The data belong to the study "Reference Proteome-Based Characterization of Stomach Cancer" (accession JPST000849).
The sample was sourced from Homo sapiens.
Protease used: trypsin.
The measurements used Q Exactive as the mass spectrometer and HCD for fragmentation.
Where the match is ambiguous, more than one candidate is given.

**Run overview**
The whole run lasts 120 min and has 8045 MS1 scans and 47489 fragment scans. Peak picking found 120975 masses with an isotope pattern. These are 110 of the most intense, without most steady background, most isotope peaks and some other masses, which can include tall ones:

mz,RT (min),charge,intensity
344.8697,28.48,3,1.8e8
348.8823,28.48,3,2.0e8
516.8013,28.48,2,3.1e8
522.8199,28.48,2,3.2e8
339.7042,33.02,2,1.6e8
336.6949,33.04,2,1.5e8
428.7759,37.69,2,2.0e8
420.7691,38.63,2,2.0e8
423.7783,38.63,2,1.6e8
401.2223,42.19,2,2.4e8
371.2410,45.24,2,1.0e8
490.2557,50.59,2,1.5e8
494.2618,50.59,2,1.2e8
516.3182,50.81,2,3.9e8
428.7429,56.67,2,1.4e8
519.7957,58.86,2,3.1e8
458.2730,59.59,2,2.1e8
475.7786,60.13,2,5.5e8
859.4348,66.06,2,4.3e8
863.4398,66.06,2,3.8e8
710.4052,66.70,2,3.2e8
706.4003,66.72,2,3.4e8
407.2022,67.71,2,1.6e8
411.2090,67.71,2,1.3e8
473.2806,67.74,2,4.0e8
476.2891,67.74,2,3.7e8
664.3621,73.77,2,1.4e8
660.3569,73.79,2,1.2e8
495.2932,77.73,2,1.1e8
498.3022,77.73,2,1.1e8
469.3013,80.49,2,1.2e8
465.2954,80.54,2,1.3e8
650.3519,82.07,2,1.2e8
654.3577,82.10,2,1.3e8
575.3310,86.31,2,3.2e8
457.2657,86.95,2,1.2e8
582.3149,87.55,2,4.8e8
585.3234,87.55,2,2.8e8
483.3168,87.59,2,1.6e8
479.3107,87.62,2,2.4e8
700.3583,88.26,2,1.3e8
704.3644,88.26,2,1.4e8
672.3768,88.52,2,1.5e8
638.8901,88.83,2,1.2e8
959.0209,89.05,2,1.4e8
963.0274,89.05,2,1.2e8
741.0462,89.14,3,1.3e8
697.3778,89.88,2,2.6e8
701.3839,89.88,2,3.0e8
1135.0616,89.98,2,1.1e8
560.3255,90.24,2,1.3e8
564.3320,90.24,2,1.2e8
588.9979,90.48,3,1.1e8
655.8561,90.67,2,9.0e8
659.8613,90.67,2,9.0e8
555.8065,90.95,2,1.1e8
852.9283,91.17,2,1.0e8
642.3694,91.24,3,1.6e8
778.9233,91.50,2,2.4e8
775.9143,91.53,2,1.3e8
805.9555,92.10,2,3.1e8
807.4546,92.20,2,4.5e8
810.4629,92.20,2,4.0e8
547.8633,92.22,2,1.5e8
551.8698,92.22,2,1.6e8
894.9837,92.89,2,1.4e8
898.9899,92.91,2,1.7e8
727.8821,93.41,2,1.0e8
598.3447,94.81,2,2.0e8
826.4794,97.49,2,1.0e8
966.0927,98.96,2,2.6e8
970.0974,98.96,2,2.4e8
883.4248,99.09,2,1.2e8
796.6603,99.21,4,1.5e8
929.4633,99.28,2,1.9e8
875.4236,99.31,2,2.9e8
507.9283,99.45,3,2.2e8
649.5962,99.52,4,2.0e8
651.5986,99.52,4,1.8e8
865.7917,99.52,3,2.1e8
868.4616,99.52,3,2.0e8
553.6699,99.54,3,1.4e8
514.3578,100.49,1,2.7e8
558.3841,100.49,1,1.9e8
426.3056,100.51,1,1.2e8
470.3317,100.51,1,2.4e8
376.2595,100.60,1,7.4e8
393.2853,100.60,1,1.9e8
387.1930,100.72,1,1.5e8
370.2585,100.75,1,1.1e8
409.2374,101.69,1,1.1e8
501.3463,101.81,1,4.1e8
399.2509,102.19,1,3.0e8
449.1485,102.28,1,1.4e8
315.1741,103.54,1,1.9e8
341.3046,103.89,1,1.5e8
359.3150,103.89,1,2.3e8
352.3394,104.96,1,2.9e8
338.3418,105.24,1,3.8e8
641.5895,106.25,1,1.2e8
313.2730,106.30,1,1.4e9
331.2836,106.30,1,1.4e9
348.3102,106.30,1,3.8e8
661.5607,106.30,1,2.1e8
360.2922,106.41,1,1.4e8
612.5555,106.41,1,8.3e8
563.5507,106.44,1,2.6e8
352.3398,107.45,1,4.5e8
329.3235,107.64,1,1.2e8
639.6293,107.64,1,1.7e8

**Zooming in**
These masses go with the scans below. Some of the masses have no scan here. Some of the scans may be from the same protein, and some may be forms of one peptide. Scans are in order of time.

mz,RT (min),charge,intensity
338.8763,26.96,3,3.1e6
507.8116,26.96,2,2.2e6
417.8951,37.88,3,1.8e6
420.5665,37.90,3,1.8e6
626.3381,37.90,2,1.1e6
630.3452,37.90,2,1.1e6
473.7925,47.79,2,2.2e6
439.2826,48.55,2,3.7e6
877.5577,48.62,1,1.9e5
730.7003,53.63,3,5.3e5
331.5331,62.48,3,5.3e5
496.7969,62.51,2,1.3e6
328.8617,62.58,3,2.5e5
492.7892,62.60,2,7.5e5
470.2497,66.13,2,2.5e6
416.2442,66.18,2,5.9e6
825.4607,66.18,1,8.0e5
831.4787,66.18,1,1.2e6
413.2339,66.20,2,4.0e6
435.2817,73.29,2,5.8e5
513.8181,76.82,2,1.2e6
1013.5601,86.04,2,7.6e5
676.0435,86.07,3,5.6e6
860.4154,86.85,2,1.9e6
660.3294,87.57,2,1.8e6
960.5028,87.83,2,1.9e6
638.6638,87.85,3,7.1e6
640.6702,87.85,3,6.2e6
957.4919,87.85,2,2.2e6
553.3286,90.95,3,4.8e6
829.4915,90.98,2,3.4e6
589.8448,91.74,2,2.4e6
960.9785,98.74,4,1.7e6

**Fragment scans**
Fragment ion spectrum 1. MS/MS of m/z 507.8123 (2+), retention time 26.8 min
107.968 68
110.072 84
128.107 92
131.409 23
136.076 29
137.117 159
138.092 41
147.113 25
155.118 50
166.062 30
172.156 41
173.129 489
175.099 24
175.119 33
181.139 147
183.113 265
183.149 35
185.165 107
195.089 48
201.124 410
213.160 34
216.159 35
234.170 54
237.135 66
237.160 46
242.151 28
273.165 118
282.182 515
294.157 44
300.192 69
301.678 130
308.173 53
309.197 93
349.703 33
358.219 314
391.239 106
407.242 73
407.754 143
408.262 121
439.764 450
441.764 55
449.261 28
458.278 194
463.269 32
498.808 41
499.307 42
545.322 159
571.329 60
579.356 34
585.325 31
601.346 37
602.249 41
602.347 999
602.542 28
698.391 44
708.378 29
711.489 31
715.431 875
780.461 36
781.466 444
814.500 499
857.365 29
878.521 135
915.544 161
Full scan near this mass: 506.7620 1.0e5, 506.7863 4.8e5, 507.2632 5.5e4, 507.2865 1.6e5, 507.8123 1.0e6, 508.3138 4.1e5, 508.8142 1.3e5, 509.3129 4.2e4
Peak labels:
- imm. H, 110.072
- a2, 173.129
- y1, 181.139
- b2-H2O, 183.113
- int(VL-CO), 185.165
- int(GH), 195.089
- b2, 201.124
- int(VL), 213.160
- int(HV), 237.135
- y4++, 273.165
- b3-H2O, 282.182
- int(GHV), 294.157
- b3, 300.192
- y5++, 301.678
- int(LGH), 308.173
- y2, 309.197
- y6-NH3++, 349.703
- y6++, 358.219
- y3-NH3, 391.239
- int(VLGH), 407.242
- y7++, 407.754
- y3, 408.262
- y8++, 458.278
- precursor-H2O++, 498.808
- precursor-H2O++ iso1, 499.307
- y4, 545.322
- y5-NH3, 585.325
- y5, 602.347
- y6, 715.431
- y7, 814.500
- y8, 915.544
Likeliest peptide: VTVLGHVQR(+6) (confident)

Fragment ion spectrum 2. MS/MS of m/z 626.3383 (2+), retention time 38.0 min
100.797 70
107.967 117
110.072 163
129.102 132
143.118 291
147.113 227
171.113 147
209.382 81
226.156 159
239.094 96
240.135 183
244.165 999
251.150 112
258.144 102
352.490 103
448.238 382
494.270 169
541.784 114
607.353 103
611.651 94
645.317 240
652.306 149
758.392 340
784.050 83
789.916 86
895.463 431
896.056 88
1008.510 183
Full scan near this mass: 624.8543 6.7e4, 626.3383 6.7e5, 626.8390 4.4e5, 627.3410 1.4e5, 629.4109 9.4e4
Peak labels:
- imm. H, 110.072
- y1-H2O, 129.102
- a2, 143.118
- y1, 147.113
- b2, 171.113
- y2-H2O, 226.156
- b3-H2O, 240.135
- y2, 244.165
- int(HI), 251.150
- b3, 258.144
- y8++, 448.238
- b5, 494.270
- b6, 607.353
- y6, 645.317
- y7, 758.392
- y8, 895.463
- b10, 1008.510
Likeliest peptide: GISVHISNAEPK (confident)

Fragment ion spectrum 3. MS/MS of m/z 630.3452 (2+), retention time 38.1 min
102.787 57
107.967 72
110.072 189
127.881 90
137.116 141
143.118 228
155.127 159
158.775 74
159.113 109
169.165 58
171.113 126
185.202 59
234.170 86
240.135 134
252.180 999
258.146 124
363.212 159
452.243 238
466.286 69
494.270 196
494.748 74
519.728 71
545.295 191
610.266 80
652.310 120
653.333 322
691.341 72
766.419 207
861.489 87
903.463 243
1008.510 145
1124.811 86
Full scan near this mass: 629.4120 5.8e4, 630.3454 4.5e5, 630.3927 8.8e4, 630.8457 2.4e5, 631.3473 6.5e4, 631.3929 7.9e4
Compared with scan 2, this peptide measures about 8.01 Da heavier. The peaks in common include scan 2's b2, b3, b5 and b10. Shifted by that mass, divided by the ion's charge: that scan's y1 to 155.127, y2 to 252.180, y6 to 653.333, y7 to 766.419, y8++ to 452.243.
Peak labels:
- imm. H, 110.072
- y1-H2O, 137.116
- a2, 143.118
- y1, 155.127
- b2, 171.113
- y2-H2O, 234.170
- b3-H2O, 240.135
- y2, 252.180
- b3, 258.146
- y3-H2O, 363.212
- y8++, 452.243
- b5, 494.270
- y10++, 545.295
- y6, 653.333
- y7, 766.419
- b10, 1008.510
Likeliest peptide: GISVHISNAEPK(+8) (confident)

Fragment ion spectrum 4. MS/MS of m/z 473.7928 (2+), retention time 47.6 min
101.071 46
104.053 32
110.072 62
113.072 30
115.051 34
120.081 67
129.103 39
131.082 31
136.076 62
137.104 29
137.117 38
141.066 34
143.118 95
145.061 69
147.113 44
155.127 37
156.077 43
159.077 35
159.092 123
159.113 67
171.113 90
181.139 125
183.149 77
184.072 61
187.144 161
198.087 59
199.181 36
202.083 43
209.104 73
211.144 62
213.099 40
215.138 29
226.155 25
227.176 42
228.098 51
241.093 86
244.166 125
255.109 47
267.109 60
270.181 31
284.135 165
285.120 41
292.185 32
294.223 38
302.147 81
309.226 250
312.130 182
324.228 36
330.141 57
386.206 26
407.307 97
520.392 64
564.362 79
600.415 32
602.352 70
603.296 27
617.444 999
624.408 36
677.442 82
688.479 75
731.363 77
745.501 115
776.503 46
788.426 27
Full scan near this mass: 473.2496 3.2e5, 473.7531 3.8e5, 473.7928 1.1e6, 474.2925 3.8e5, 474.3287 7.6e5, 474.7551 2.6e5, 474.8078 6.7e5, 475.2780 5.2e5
Peak labels:
- b2, 115.051
- int(GS), 145.061
- y1, 181.139
- int(PI-CO), 183.149
- b3-H2O, 184.072
- int(IL-CO), 199.181
- b3, 202.083
- int(PI), 211.144
- int(IL), 227.176
- b4-H2O, 241.093
- y2, 294.223
- a5, 302.147
- y5++, 309.226
- b5-H2O, 312.130
- int(PIL), 324.228
- b5, 330.141
- y3, 407.307
- y4, 520.392
- y5-NH3, 600.415
- y5, 617.444
- y6, 688.479
- y7, 745.501
Likeliest peptide: GGSGAPILLR(+6) (confident)

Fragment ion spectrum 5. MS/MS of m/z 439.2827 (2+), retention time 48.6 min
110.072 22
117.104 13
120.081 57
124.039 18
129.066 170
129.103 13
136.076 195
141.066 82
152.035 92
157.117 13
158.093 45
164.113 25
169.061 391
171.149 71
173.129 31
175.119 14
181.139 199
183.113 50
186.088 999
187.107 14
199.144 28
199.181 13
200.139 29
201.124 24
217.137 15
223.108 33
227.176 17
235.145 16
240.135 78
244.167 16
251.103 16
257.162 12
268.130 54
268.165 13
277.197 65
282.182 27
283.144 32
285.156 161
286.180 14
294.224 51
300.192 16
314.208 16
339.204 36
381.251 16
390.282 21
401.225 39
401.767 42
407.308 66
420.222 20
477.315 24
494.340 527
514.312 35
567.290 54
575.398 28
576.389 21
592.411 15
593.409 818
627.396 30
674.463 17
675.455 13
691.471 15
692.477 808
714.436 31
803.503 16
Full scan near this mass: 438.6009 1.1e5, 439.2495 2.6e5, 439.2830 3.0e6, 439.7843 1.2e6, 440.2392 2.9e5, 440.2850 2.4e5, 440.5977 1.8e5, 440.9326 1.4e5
Peak labels:
- a2, 158.093
- y1-NH3, 164.113
- b2-NH3, 169.061
- int(VV-CO), 171.149
- int(SL-CO), 173.129
- y1, 181.139
- int(SL-H2O), 183.113
- b2, 186.088
- int(VS), 187.107
- int(VV), 199.144
- int(LI-CO), 199.181
- int(SL), 201.124
- int(LI), 227.176
- a3, 257.162
- b3-NH3, 268.130
- y2-NH3, 277.197
- int(VSL-H2O), 282.182
- b3, 285.156
- y2, 294.224
- int(VSL), 300.192
- int(SLI), 314.208
- y3-NH3, 390.282
- y7-H2O++, 401.767
- y3, 407.308
- y4-NH3, 477.315
- y4, 494.340
- y5-H2O, 575.398
- y5, 593.409
- y6-H2O, 674.463
- y6-NH3, 675.455
- y6, 692.477
- y7-NH3, 803.503
Likeliest peptide: GQVVSLIR(+6) (confident)

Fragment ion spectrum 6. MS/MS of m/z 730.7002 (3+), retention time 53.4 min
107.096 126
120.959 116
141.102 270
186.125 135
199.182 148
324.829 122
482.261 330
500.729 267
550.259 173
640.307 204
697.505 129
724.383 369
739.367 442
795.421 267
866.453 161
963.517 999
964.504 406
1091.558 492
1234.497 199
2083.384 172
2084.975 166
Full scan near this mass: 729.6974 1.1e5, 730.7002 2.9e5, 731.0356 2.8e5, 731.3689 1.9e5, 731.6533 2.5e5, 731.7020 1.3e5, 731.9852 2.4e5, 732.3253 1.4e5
Peak labels:
- y10++, 482.261
- b10++, 500.729
- b11++, 550.259
- b7, 640.307
- y7, 724.383
- b8, 739.367
- y8, 795.421
- y9, 866.453
- y10, 963.517
- y12, 1091.558
Likeliest peptide: SGSHTVAVM(ox)NVGAPAAGMNAAVR(+6) (probable)

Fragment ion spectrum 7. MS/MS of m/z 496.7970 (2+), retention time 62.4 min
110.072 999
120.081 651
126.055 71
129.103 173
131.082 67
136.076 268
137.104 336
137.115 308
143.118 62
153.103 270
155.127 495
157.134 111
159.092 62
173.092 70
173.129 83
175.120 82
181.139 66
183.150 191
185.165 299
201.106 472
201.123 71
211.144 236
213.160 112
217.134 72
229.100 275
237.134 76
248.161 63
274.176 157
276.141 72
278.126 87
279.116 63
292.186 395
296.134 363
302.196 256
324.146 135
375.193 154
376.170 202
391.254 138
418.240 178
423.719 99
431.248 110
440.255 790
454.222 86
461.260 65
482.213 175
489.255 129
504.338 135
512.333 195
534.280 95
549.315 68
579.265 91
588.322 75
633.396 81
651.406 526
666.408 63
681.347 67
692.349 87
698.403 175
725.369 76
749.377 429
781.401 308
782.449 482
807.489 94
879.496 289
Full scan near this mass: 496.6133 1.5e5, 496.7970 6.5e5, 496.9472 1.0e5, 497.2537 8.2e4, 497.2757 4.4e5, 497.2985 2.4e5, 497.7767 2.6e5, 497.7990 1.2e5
Peak labels:
- imm. H, 110.072
- imm. F, 120.081
- y1-H2O, 137.115
- y1, 155.127
- a2, 183.150
- int(IV-CO), 185.165
- int(PM-CO), 201.106
- b2, 211.144
- int(IV), 213.160
- int(PM), 229.100
- int(VH), 237.134
- y2-H2O, 274.176
- int(MF), 279.116
- y2, 292.186
- int(PMF), 376.170
- y3, 391.254
- y7++, 440.255
- a4, 461.260
- b4, 489.255
- y4, 504.338
- int(PMFIV), 588.322
- y5, 651.406
- y6, 782.449
- y7, 879.496
Likeliest peptide: IPMFIVHK(+8) (confident)

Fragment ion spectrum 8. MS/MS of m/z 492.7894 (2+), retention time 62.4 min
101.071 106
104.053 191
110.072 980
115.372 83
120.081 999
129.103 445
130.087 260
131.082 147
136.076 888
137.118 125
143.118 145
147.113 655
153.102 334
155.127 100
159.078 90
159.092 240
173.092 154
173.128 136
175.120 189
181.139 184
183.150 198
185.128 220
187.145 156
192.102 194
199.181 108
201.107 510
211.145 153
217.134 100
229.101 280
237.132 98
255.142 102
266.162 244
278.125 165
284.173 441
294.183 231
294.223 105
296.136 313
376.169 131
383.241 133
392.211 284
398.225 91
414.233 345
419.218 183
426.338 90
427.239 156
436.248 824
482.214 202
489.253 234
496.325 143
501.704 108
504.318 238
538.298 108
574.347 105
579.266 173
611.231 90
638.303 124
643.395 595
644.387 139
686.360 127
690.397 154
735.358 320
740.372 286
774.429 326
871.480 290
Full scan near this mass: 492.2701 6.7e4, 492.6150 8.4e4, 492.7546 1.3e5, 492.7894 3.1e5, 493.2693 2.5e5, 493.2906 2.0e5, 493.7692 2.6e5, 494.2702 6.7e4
Relative to scan 7, the neutral mass is about 8.02 Da lighter. Shared peaks include scan 7's b2 and b4. Moved by the same mass: that scan's y1 to 147.113, y2 to 284.173, y3 to 383.241, y4 to 496.325, y5 to 643.395.
Peak labels:
- imm. M, 104.053
- imm. H, 110.072
- imm. F, 120.081
- y1-H2O, 129.103
- y1-NH3, 130.087
- y1, 147.113
- a2, 183.150
- b2, 211.145
- y2-H2O, 266.162
- y2, 284.173
- int(PMF), 376.169
- y3, 383.241
- y7++, 436.248
- b4, 489.253
- y4, 496.325
- y5, 643.395
- y6, 774.429
- y7, 871.480
Likeliest peptide: IPMFIVHK (confident)

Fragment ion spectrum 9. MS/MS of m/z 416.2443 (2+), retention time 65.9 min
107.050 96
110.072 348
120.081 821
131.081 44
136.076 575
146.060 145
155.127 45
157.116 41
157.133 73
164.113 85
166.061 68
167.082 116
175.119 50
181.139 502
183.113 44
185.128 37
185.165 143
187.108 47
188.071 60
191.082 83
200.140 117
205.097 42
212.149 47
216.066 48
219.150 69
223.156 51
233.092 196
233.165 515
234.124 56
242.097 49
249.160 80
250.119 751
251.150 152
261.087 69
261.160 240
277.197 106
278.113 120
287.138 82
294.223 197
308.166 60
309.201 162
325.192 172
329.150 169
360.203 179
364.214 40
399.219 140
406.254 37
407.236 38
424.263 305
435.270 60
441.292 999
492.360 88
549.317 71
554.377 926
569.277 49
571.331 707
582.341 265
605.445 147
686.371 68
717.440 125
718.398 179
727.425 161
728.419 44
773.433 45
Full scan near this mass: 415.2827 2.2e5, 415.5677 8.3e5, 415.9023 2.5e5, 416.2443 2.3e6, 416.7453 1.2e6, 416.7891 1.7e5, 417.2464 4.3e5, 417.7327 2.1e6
Peak labels:
- imm. F, 120.081
- y1-NH3, 164.113
- y1, 181.139
- a2, 233.165
- b2, 261.160
- y3-NH3, 308.166
- y3, 325.192
- y4-H2O, 406.254
- precursor-H2O++, 407.236
- y4, 424.263
- y5, 571.331
- y6, 718.398
Likeliest peptide: LFFVGSR(+6) (confident)

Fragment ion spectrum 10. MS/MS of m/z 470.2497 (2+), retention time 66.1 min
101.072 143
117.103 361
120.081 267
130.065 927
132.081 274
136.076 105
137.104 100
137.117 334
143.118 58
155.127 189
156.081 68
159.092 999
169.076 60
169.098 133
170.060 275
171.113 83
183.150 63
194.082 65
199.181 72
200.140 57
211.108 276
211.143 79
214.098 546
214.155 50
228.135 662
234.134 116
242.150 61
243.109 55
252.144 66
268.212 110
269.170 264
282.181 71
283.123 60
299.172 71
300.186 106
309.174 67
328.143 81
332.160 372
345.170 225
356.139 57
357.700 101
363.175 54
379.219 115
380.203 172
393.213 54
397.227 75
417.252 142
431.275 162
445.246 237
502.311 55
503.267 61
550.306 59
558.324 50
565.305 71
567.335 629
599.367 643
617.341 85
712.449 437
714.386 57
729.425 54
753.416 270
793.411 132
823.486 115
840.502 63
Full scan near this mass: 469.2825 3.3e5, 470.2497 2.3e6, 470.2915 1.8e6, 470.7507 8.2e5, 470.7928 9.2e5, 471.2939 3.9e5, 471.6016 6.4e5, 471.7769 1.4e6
Peak labels:
- imm. Q, 101.072
- y1-H2O, 137.117
- y1, 155.127
- imm. W, 159.092
- y2-NH3, 252.144
- y2, 269.170
- int(GLQ), 299.172
- a2, 345.170
- y3-H2O, 379.219
- y3-NH3, 380.203
- y3, 397.227
- y5-NH3, 550.306
- y5, 567.335
- y6, 753.416
Likeliest peptide: WWGLQNK(+8) (confident)

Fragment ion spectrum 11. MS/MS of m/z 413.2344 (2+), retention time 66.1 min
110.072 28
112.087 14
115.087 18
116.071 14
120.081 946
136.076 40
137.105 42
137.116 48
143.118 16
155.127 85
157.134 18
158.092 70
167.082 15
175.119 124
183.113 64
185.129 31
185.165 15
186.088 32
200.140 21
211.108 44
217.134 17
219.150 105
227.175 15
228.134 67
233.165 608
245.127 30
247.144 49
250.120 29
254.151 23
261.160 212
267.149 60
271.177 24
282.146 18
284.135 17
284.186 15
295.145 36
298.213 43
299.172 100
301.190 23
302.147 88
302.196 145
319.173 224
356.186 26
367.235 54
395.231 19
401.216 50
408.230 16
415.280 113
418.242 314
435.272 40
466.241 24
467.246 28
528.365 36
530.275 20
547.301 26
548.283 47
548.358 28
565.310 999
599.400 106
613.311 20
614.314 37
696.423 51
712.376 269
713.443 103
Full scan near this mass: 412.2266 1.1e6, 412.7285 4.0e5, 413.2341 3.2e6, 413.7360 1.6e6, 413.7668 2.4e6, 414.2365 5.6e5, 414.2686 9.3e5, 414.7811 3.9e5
Against scan 9, the neutral mass is about 6.02 Da lighter. Recurring here: that scan's b2. Moved by the same mass: that scan's y1 to 175.119, y3 to 319.173, y4 to 418.242, y5 to 565.310, y6 to 712.376.
Peak labels:
- imm. R-NH3, 112.087
- imm. F, 120.081
- y1-NH3, 158.092
- y1, 175.119
- int(FV-CO), 219.150
- a2, 233.165
- y2-NH3, 245.127
- int(FV), 247.144
- b2, 261.160
- int(FF-CO), 267.149
- int(FF), 295.145
- y3-NH3, 302.147
- y3, 319.173
- y4-NH3, 401.216
- b3, 408.230
- y4, 418.242
- y5-H2O, 547.301
- y5-NH3, 548.283
- y5, 565.310
- y6, 712.376
Likeliest peptide: LFFVGSR (probable)

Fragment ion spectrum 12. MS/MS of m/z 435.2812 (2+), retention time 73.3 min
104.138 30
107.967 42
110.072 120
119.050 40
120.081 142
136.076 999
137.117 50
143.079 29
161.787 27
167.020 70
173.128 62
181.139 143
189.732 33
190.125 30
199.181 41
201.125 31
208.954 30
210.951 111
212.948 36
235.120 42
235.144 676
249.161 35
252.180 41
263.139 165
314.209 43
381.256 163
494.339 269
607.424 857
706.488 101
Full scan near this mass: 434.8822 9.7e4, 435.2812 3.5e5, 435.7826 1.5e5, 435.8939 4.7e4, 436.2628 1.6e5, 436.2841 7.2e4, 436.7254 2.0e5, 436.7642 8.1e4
Peak labels:
- imm. Y, 136.076
- int(LS-CO), 173.128
- y1, 181.139
- int(LS), 201.125
- a2, 235.144
- b2, 263.139
- int(LLS), 314.209
- y3, 381.256
- y4, 494.339
- y5, 607.424
- y6, 706.488
Likeliest peptide: YVLLSIR(+6) (confident)

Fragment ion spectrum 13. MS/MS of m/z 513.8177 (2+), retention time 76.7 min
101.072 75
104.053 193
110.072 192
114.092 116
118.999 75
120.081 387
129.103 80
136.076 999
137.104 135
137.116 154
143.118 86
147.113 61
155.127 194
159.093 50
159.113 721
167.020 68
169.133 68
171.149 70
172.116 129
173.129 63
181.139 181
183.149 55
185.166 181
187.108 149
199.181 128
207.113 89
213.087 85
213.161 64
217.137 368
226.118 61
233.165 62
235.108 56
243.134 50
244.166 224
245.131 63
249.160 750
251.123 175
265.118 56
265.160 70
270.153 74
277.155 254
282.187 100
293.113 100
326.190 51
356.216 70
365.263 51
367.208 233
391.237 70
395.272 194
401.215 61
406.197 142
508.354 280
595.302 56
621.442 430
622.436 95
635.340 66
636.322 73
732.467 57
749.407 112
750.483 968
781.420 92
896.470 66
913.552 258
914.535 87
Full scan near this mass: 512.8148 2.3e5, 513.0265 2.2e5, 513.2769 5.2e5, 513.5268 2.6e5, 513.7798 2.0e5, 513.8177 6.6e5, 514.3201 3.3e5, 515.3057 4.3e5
Peak labels:
- imm. Y, 136.076
- y1, 181.139
- int(EL), 243.134
- a2, 249.160
- int(YE-CO), 265.118
- y2-NH3, 265.160
- b2, 277.155
- y2, 282.187
- int(YE), 293.113
- int(ELI), 356.216
- y3, 395.272
- b3, 406.197
- y4, 508.354
- y5, 621.442
- y6-H2O, 732.467
- y6, 750.483
- y7, 913.552
Likeliest peptide: LYELIITR(+6) (confident)

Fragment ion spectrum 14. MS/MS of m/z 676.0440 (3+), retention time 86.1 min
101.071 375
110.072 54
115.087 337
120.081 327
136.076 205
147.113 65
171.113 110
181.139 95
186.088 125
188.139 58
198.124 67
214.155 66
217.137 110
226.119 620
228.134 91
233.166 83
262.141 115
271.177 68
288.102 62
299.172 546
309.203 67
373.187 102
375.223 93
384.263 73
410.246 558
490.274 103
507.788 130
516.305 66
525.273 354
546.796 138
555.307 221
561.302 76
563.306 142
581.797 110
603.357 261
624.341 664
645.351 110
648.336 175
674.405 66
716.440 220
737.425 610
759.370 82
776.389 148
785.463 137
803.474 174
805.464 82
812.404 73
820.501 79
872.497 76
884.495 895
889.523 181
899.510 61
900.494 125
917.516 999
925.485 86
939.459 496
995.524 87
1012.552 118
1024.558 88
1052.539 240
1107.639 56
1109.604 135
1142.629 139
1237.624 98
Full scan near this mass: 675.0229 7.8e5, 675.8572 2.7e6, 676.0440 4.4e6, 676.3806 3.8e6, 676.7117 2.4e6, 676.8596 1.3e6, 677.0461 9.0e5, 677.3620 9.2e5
Peak labels:
- imm. Q, 101.071
- imm. F, 120.081
- y1, 181.139
- int(PQ-CO), 198.124
- int(PQ), 226.119
- int(PQF), 373.187
- y4, 410.246
- b4, 490.274
- b9++, 507.788
- y5, 525.273
- y10-NH3++, 546.796
- y10++, 555.307
- b10-NH3++, 563.306
- b5, 603.357
- y6, 624.341
- b11++, 645.351
- b6, 716.440
- y7, 737.425
- b7-H2O, 785.463
- b7, 803.474
- y8, 884.495
- a8, 889.523
- b8-H2O, 899.510
- b8-NH3, 900.494
- b8, 917.516
- y9-NH3, 995.524
- y9, 1012.552
- y10, 1109.604
- b10, 1142.629
Likeliest peptide: R(+6)PTELLSNPQFIVDGATR(+6) (confident)

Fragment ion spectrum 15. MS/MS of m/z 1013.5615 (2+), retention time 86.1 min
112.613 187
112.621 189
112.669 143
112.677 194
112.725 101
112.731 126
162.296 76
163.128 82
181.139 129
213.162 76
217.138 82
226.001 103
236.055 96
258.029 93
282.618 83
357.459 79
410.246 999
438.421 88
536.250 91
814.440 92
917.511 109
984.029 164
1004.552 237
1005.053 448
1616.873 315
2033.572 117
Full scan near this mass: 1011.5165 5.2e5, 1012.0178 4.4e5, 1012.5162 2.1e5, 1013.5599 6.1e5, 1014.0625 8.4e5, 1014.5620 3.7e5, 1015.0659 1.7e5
Same neutral mass as scan 14, in a different charge state and at about the same time. Recurring here: scan 14's b8, y1 and y4.
Peak labels:
- y1-H2O, 163.128
- y1, 181.139
- y4, 410.246
- b8, 917.511
- precursor-H2O++, 1004.552
- precursor-NH3++, 1005.053
- b14, 1616.873
Likeliest peptide: R(+6)PTELLSNPQFIVDGATR(+6) (possible)

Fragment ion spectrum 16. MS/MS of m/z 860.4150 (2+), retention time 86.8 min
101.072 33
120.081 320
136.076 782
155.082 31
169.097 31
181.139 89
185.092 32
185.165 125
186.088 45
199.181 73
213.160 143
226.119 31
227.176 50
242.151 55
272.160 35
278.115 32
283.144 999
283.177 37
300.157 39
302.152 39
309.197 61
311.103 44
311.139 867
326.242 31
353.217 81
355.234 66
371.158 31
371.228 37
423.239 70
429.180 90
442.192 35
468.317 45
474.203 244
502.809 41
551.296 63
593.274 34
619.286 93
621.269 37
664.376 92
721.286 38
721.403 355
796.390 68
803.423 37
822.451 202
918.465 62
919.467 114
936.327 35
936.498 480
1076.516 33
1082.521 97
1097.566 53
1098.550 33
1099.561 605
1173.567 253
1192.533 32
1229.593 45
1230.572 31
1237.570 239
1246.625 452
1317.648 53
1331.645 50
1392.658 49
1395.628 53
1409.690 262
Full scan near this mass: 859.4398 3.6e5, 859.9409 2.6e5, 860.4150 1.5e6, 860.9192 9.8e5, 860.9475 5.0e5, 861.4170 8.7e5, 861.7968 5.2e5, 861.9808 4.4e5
Peak labels:
- imm. Q, 101.072
- imm. F, 120.081
- imm. Y, 136.076
- y1, 181.139
- int(LQ), 242.151
- int(TGL), 272.160
- int(YN), 278.115
- a2, 283.144
- y2, 309.197
- b2, 311.139
- y3, 423.239
- b3, 474.203
- y4, 551.296
- a4, 593.274
- b4, 621.269
- y5, 664.376
- y6, 721.403
- y7, 822.451
- y8-NH3, 919.467
- y8, 936.498
- y9-NH3, 1082.521
- y9, 1099.561
- y10-NH3, 1229.593
- y10, 1246.625
- y11-NH3, 1392.658
- y11, 1409.690
Likeliest peptide: YFYFYNTGLQNQR(+6) (confident)

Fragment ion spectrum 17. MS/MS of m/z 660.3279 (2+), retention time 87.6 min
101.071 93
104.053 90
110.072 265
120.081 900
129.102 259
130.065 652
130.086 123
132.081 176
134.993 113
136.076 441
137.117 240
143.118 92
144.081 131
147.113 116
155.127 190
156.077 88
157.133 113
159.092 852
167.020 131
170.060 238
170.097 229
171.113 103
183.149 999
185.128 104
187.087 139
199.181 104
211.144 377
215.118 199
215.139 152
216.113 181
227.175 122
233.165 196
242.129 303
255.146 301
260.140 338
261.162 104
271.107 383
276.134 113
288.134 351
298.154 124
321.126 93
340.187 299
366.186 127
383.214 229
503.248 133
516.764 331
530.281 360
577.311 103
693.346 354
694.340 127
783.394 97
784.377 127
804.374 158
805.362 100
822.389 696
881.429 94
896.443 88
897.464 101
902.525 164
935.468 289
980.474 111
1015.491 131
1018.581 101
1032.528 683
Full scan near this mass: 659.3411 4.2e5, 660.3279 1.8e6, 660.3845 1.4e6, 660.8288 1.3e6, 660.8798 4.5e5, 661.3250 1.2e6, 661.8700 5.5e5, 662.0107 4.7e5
Peak labels:
- imm. F, 120.081
- imm. Y, 136.076
- y1-H2O, 137.117
- y1, 155.127
- imm. W, 159.092
- int(PI-CO), 183.149
- int(PI), 211.144
- a2, 260.140
- b2, 288.134
- int(PIE), 340.187
- y3-NH3, 366.186
- y3, 383.214
- int(PIEY), 503.248
- y8++, 516.764
- y4, 530.281
- y5, 693.346
- y6-H2O, 804.374
- y6-NH3, 805.362
- y6, 822.389
- y7, 935.468
- y8-NH3, 1015.491
- y8, 1032.528
Likeliest peptide: WTPIEYFNNK(+8) (confident)

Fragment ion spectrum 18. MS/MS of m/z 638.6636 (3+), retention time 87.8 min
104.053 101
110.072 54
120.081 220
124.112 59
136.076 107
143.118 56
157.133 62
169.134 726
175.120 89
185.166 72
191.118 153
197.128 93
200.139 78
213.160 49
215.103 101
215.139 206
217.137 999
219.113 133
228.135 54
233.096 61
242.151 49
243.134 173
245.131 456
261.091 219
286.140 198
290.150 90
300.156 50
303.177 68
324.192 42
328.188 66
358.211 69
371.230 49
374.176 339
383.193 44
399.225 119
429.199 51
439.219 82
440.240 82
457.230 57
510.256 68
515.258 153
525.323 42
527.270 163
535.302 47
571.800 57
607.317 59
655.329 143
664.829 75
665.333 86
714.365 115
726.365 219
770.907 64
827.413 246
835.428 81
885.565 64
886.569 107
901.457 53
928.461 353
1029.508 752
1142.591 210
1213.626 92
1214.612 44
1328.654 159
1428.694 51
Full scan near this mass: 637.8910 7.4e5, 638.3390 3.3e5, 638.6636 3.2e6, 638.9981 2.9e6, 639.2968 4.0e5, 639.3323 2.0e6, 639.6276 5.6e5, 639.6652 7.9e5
Peak labels:
- imm. M, 104.053
- imm. H, 110.072
- y1, 175.120
- int(IV-CO), 185.166
- int(IT-H2O), 197.128
- int(IV), 213.160
- int(VD), 215.103
- int(IT), 215.139
- a2, 217.137
- int(ME-CO), 233.096
- int(EI), 243.134
- b2, 245.131
- int(ME), 261.091
- int(VDA), 286.140
- int(DAI), 300.156
- y2, 303.177
- int(IVD), 328.188
- b3, 374.176
- int(IVDA), 399.225
- y3, 440.240
- int(EIVD), 457.230
- y9++, 515.258
- y4, 527.270
- y10++, 571.800
- y11++, 607.317
- y5, 655.329
- y12++, 664.829
- y12++ iso1, 665.333
- y13++, 714.365
- y6, 726.365
- y14++, 770.907
- y7, 827.413
- y15++, 835.428
- y8, 928.461
- y9, 1029.508
- y10, 1142.591
- y11, 1213.626
- y12, 1328.654
Likeliest peptide: IMEIVDAITTTAQSHQR (probable); alternatively IMEVIDAITTTAQSHQR (unlikely)

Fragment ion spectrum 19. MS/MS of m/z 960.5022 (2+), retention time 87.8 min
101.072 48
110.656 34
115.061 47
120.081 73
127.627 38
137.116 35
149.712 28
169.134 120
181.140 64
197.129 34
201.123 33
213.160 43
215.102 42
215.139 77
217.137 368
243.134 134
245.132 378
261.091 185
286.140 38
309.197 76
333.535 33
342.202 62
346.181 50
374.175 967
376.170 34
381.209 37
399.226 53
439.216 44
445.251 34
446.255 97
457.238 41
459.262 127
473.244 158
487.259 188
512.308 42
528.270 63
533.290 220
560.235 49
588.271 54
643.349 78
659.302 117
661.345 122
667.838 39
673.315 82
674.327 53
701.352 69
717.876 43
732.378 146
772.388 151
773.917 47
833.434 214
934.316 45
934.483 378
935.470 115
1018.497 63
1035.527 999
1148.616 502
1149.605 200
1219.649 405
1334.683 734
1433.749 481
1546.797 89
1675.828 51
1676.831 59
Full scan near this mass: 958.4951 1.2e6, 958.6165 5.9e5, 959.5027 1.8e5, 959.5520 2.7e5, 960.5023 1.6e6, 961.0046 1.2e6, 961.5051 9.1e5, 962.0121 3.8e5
Against scan 18, this peptide measures about 6.02 Da heavier. Recurring here: scan 18's b2 and b3. Shifted by that mass: that scan's y1 to 181.140, y2 to 309.197, y3 to 446.255, y4 to 533.290, y5 to 661.345.
Peak labels:
- imm. Q, 101.072
- y1, 181.140
- int(IT-H2O), 197.129
- int(IV), 213.160
- int(VD), 215.102
- int(IT), 215.139
- a2, 217.137
- int(EI), 243.134
- b2, 245.132
- int(ME), 261.091
- int(VDA), 286.140
- y2, 309.197
- int(EIV), 342.202
- a3, 346.181
- b3, 374.175
- int(IVDA), 399.226
- y3, 446.255
- a4, 459.262
- int(MEIV), 473.244
- b4, 487.259
- y4, 533.290
- y5-H2O, 643.349
- y5, 661.345
- y12++, 667.838
- b6, 701.352
- y6, 732.378
- b7, 772.388
- y14++, 773.917
- y7, 833.434
- y8, 934.483
- y9-NH3, 1018.497
- y9, 1035.527
- y10, 1148.616
- y11, 1219.649
- y12, 1334.683
- y13, 1433.749
Likeliest peptide: IMEIVDAITTTAQSHQR(+6) (confident)

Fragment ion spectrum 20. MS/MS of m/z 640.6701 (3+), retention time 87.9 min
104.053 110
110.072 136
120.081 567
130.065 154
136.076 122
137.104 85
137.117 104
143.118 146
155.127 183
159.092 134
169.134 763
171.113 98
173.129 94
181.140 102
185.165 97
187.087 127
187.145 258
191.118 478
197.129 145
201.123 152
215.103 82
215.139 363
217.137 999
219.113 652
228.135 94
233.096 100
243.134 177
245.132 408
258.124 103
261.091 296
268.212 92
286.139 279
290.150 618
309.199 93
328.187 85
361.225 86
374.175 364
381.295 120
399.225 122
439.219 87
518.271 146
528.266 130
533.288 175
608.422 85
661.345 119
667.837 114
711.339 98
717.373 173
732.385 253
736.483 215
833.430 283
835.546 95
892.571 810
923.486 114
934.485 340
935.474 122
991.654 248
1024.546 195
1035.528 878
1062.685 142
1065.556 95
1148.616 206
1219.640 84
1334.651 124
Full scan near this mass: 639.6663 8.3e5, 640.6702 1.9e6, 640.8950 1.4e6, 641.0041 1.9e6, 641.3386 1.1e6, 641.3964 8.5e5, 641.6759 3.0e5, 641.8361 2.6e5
Same neutral mass as scan 19, in a different charge state and at about the same time. The peaks in common include that scan's y5, y6, y7, y8, y9, y10, y11 and y12++.
Peak labels:
- imm. M, 104.053
- imm. H, 110.072
- y1, 181.140
- a2, 217.137
- b2, 245.132
- int(VDA), 286.139
- y2, 309.199
- int(IVD), 328.187
- b3, 374.175
- int(IVDA), 399.225
- y9++, 518.271
- y4, 533.288
- y5, 661.345
- y12++, 667.837
- y13++, 717.373
- y6, 732.385
- y7, 833.430
- y8, 934.485
- y9, 1035.528
- y10, 1148.616
- y11, 1219.640
- y12, 1334.651
Likeliest peptide: IMEIVDAITTTAQSHQR(+6) (confident)

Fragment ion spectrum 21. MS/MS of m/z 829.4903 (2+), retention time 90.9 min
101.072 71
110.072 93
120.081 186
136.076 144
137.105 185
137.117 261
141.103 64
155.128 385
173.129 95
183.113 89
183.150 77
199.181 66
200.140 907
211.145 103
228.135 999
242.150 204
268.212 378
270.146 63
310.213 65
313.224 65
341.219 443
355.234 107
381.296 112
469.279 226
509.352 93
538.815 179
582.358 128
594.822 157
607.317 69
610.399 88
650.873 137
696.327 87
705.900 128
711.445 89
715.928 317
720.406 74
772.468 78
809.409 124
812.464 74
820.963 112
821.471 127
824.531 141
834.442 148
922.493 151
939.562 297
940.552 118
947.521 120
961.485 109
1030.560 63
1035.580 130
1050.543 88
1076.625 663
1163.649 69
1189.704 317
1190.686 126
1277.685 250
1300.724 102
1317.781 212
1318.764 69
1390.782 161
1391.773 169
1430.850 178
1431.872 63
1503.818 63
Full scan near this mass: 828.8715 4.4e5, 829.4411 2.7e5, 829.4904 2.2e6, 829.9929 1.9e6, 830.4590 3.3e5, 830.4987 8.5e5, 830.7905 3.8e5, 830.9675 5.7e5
Peak labels:
- imm. Q, 101.072
- imm. H, 110.072
- y1-H2O, 137.117
- y1, 155.128
- a2, 200.140
- b2, 228.135
- int(LQ), 242.150
- y2, 268.212
- a3, 313.224
- b3, 341.219
- int(ILQ), 355.234
- y3, 381.296
- b4, 469.279
- y5, 509.352
- y10++, 538.815
- b5, 582.358
- b11-H2O++, 594.822
- y6, 610.399
- y12-NH3++, 650.873
- y7, 711.445
- y13++, 715.928
- y14++, 772.468
- y8, 824.531
- b7, 834.442
- y9, 939.562
- b8, 947.521
- b9-H2O, 1030.560
- y10, 1076.625
- y11, 1189.704
- b12, 1277.685
- y12-NH3, 1300.724
- y12, 1317.781
- b13, 1390.782
- b13 iso1, 1391.773
- y13, 1430.850
Likeliest peptide: NILQLHDLTTGALLK(+8) (confident)

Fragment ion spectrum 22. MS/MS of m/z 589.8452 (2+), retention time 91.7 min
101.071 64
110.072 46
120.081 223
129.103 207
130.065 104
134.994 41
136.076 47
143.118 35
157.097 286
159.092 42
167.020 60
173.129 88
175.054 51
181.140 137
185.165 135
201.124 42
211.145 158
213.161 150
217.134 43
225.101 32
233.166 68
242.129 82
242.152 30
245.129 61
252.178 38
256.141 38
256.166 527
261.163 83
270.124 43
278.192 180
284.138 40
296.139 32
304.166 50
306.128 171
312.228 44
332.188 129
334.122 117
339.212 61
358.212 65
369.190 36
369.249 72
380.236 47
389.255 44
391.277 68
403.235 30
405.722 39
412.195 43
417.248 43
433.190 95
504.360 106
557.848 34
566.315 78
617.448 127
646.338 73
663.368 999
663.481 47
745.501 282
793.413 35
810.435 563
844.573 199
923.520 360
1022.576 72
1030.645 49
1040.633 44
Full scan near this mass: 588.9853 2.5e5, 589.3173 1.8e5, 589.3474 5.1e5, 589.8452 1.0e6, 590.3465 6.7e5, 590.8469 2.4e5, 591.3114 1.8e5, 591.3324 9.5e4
Peak labels:
- imm. Q, 101.071
- imm. F, 120.081
- a2, 129.103
- b2, 157.097
- imm. W, 159.092
- y1, 181.140
- int(VL-CO), 185.165
- int(VL), 213.161
- int(FP-CO), 217.134
- int(FP), 245.129
- y2, 252.178
- b3, 256.166
- int(PW), 284.138
- int(VVL), 312.228
- y5++, 332.188
- int(LFP), 358.212
- b4, 369.249
- y3, 380.236
- y6++, 405.722
- int(PWQ), 412.195
- y4, 566.315
- y5-NH3, 646.338
- y5, 663.368
- y6-NH3, 793.413
- y6, 810.435
- y7, 923.520
Likeliest peptide: GVVLFPWQAR(+6) (confident)

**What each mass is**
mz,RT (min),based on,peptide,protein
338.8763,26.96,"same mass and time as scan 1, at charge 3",VTVLGHVQR(+6),PFKM (or a close relative)
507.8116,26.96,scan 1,VTVLGHVQR(+6),PFKM (or a close relative)
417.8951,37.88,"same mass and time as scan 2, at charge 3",GISVHISNAEPK,TARDBP
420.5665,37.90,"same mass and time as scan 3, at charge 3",GISVHISNAEPK(+8),TARDBP
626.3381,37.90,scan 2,GISVHISNAEPK,TARDBP
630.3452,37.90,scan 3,GISVHISNAEPK(+8),TARDBP
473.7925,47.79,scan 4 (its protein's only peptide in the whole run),GGSGAPILLR(+6),ETHE1 (rests on one peptide)
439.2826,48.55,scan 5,GQVVSLIR(+6),CAPN1
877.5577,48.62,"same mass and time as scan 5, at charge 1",GQVVSLIR(+6),CAPN1
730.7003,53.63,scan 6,SGSHTVAVM(ox)NVGAPAAGMNAAVR(+6),PFKM
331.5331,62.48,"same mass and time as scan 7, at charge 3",IPMFIVHK(+8),PREP
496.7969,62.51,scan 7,IPMFIVHK(+8),PREP
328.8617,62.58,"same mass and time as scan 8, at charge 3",IPMFIVHK,PREP
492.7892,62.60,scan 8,IPMFIVHK,PREP
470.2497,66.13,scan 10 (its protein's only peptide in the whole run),WWGLQNK(+8),PITPNA (rests on one peptide)
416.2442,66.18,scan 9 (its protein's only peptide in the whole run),LFFVGSR(+6),SLC7A5 (or a close relative) (rests on one peptide)
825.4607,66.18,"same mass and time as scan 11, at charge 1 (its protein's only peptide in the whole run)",LFFVGSR,SLC7A5 (or a close relative) (rests on one peptide)
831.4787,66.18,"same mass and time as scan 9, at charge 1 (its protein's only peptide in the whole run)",LFFVGSR(+6),SLC7A5 (or a close relative) (rests on one peptide)
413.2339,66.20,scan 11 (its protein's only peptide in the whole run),LFFVGSR,SLC7A5 (or a close relative) (rests on one peptide)
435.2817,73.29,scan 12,YVLLSIR(+6),PREP
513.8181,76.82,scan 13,LYELIITR(+6),CAPN1
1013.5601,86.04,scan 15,R(+6)PTELLSNPQFIVDGATR(+6) (uncertain),"CAPN1, if the peptide is right"
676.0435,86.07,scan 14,R(+6)PTELLSNPQFIVDGATR(+6),CAPN1
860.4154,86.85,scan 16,YFYFYNTGLQNQR(+6),PREP
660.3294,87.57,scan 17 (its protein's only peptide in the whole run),WTPIEYFNNK(+8),MYO1E (rests on one peptide)
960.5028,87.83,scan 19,IMEIVDAITTTAQSHQR(+6),PFKM
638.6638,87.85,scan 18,IMEIVDAITTTAQSHQR,PFKM
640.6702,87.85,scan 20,IMEIVDAITTTAQSHQR(+6),PFKM
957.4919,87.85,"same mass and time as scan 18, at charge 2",IMEIVDAITTTAQSHQR,PFKM
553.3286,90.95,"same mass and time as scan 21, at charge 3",NILQLHDLTTGALLK(+8),PREP
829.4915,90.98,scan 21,NILQLHDLTTGALLK(+8),PREP
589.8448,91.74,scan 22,GVVLFPWQAR(+6),POLDIP2
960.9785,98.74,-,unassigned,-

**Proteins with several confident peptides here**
- Scans 1, 6, 18, 19 and 20: 3 peptides of ATP-dependent 6-phosphofructokinase, muscle type (PFKM, P08237). These scans cover residues 185-201, 293-301 and 398-420 of its 780 residues. 1 of the peptides could also come from a close relative.
- Scans 5, 13 and 14: 3 peptides of Calpain-1 catalytic subunit (CAPN1, P07384). These scans cover residues 87-104, 286-293 and 655-662 of its 714 residues. Scan 15 may belong here too.
- Scans 7, 8, 12, 16 and 21: 4 peptides of Prolyl endopeptidase (PREP, P48147). These scans cover residues 86-98, 246-252, 359-373 and 450-457 of its 710 residues.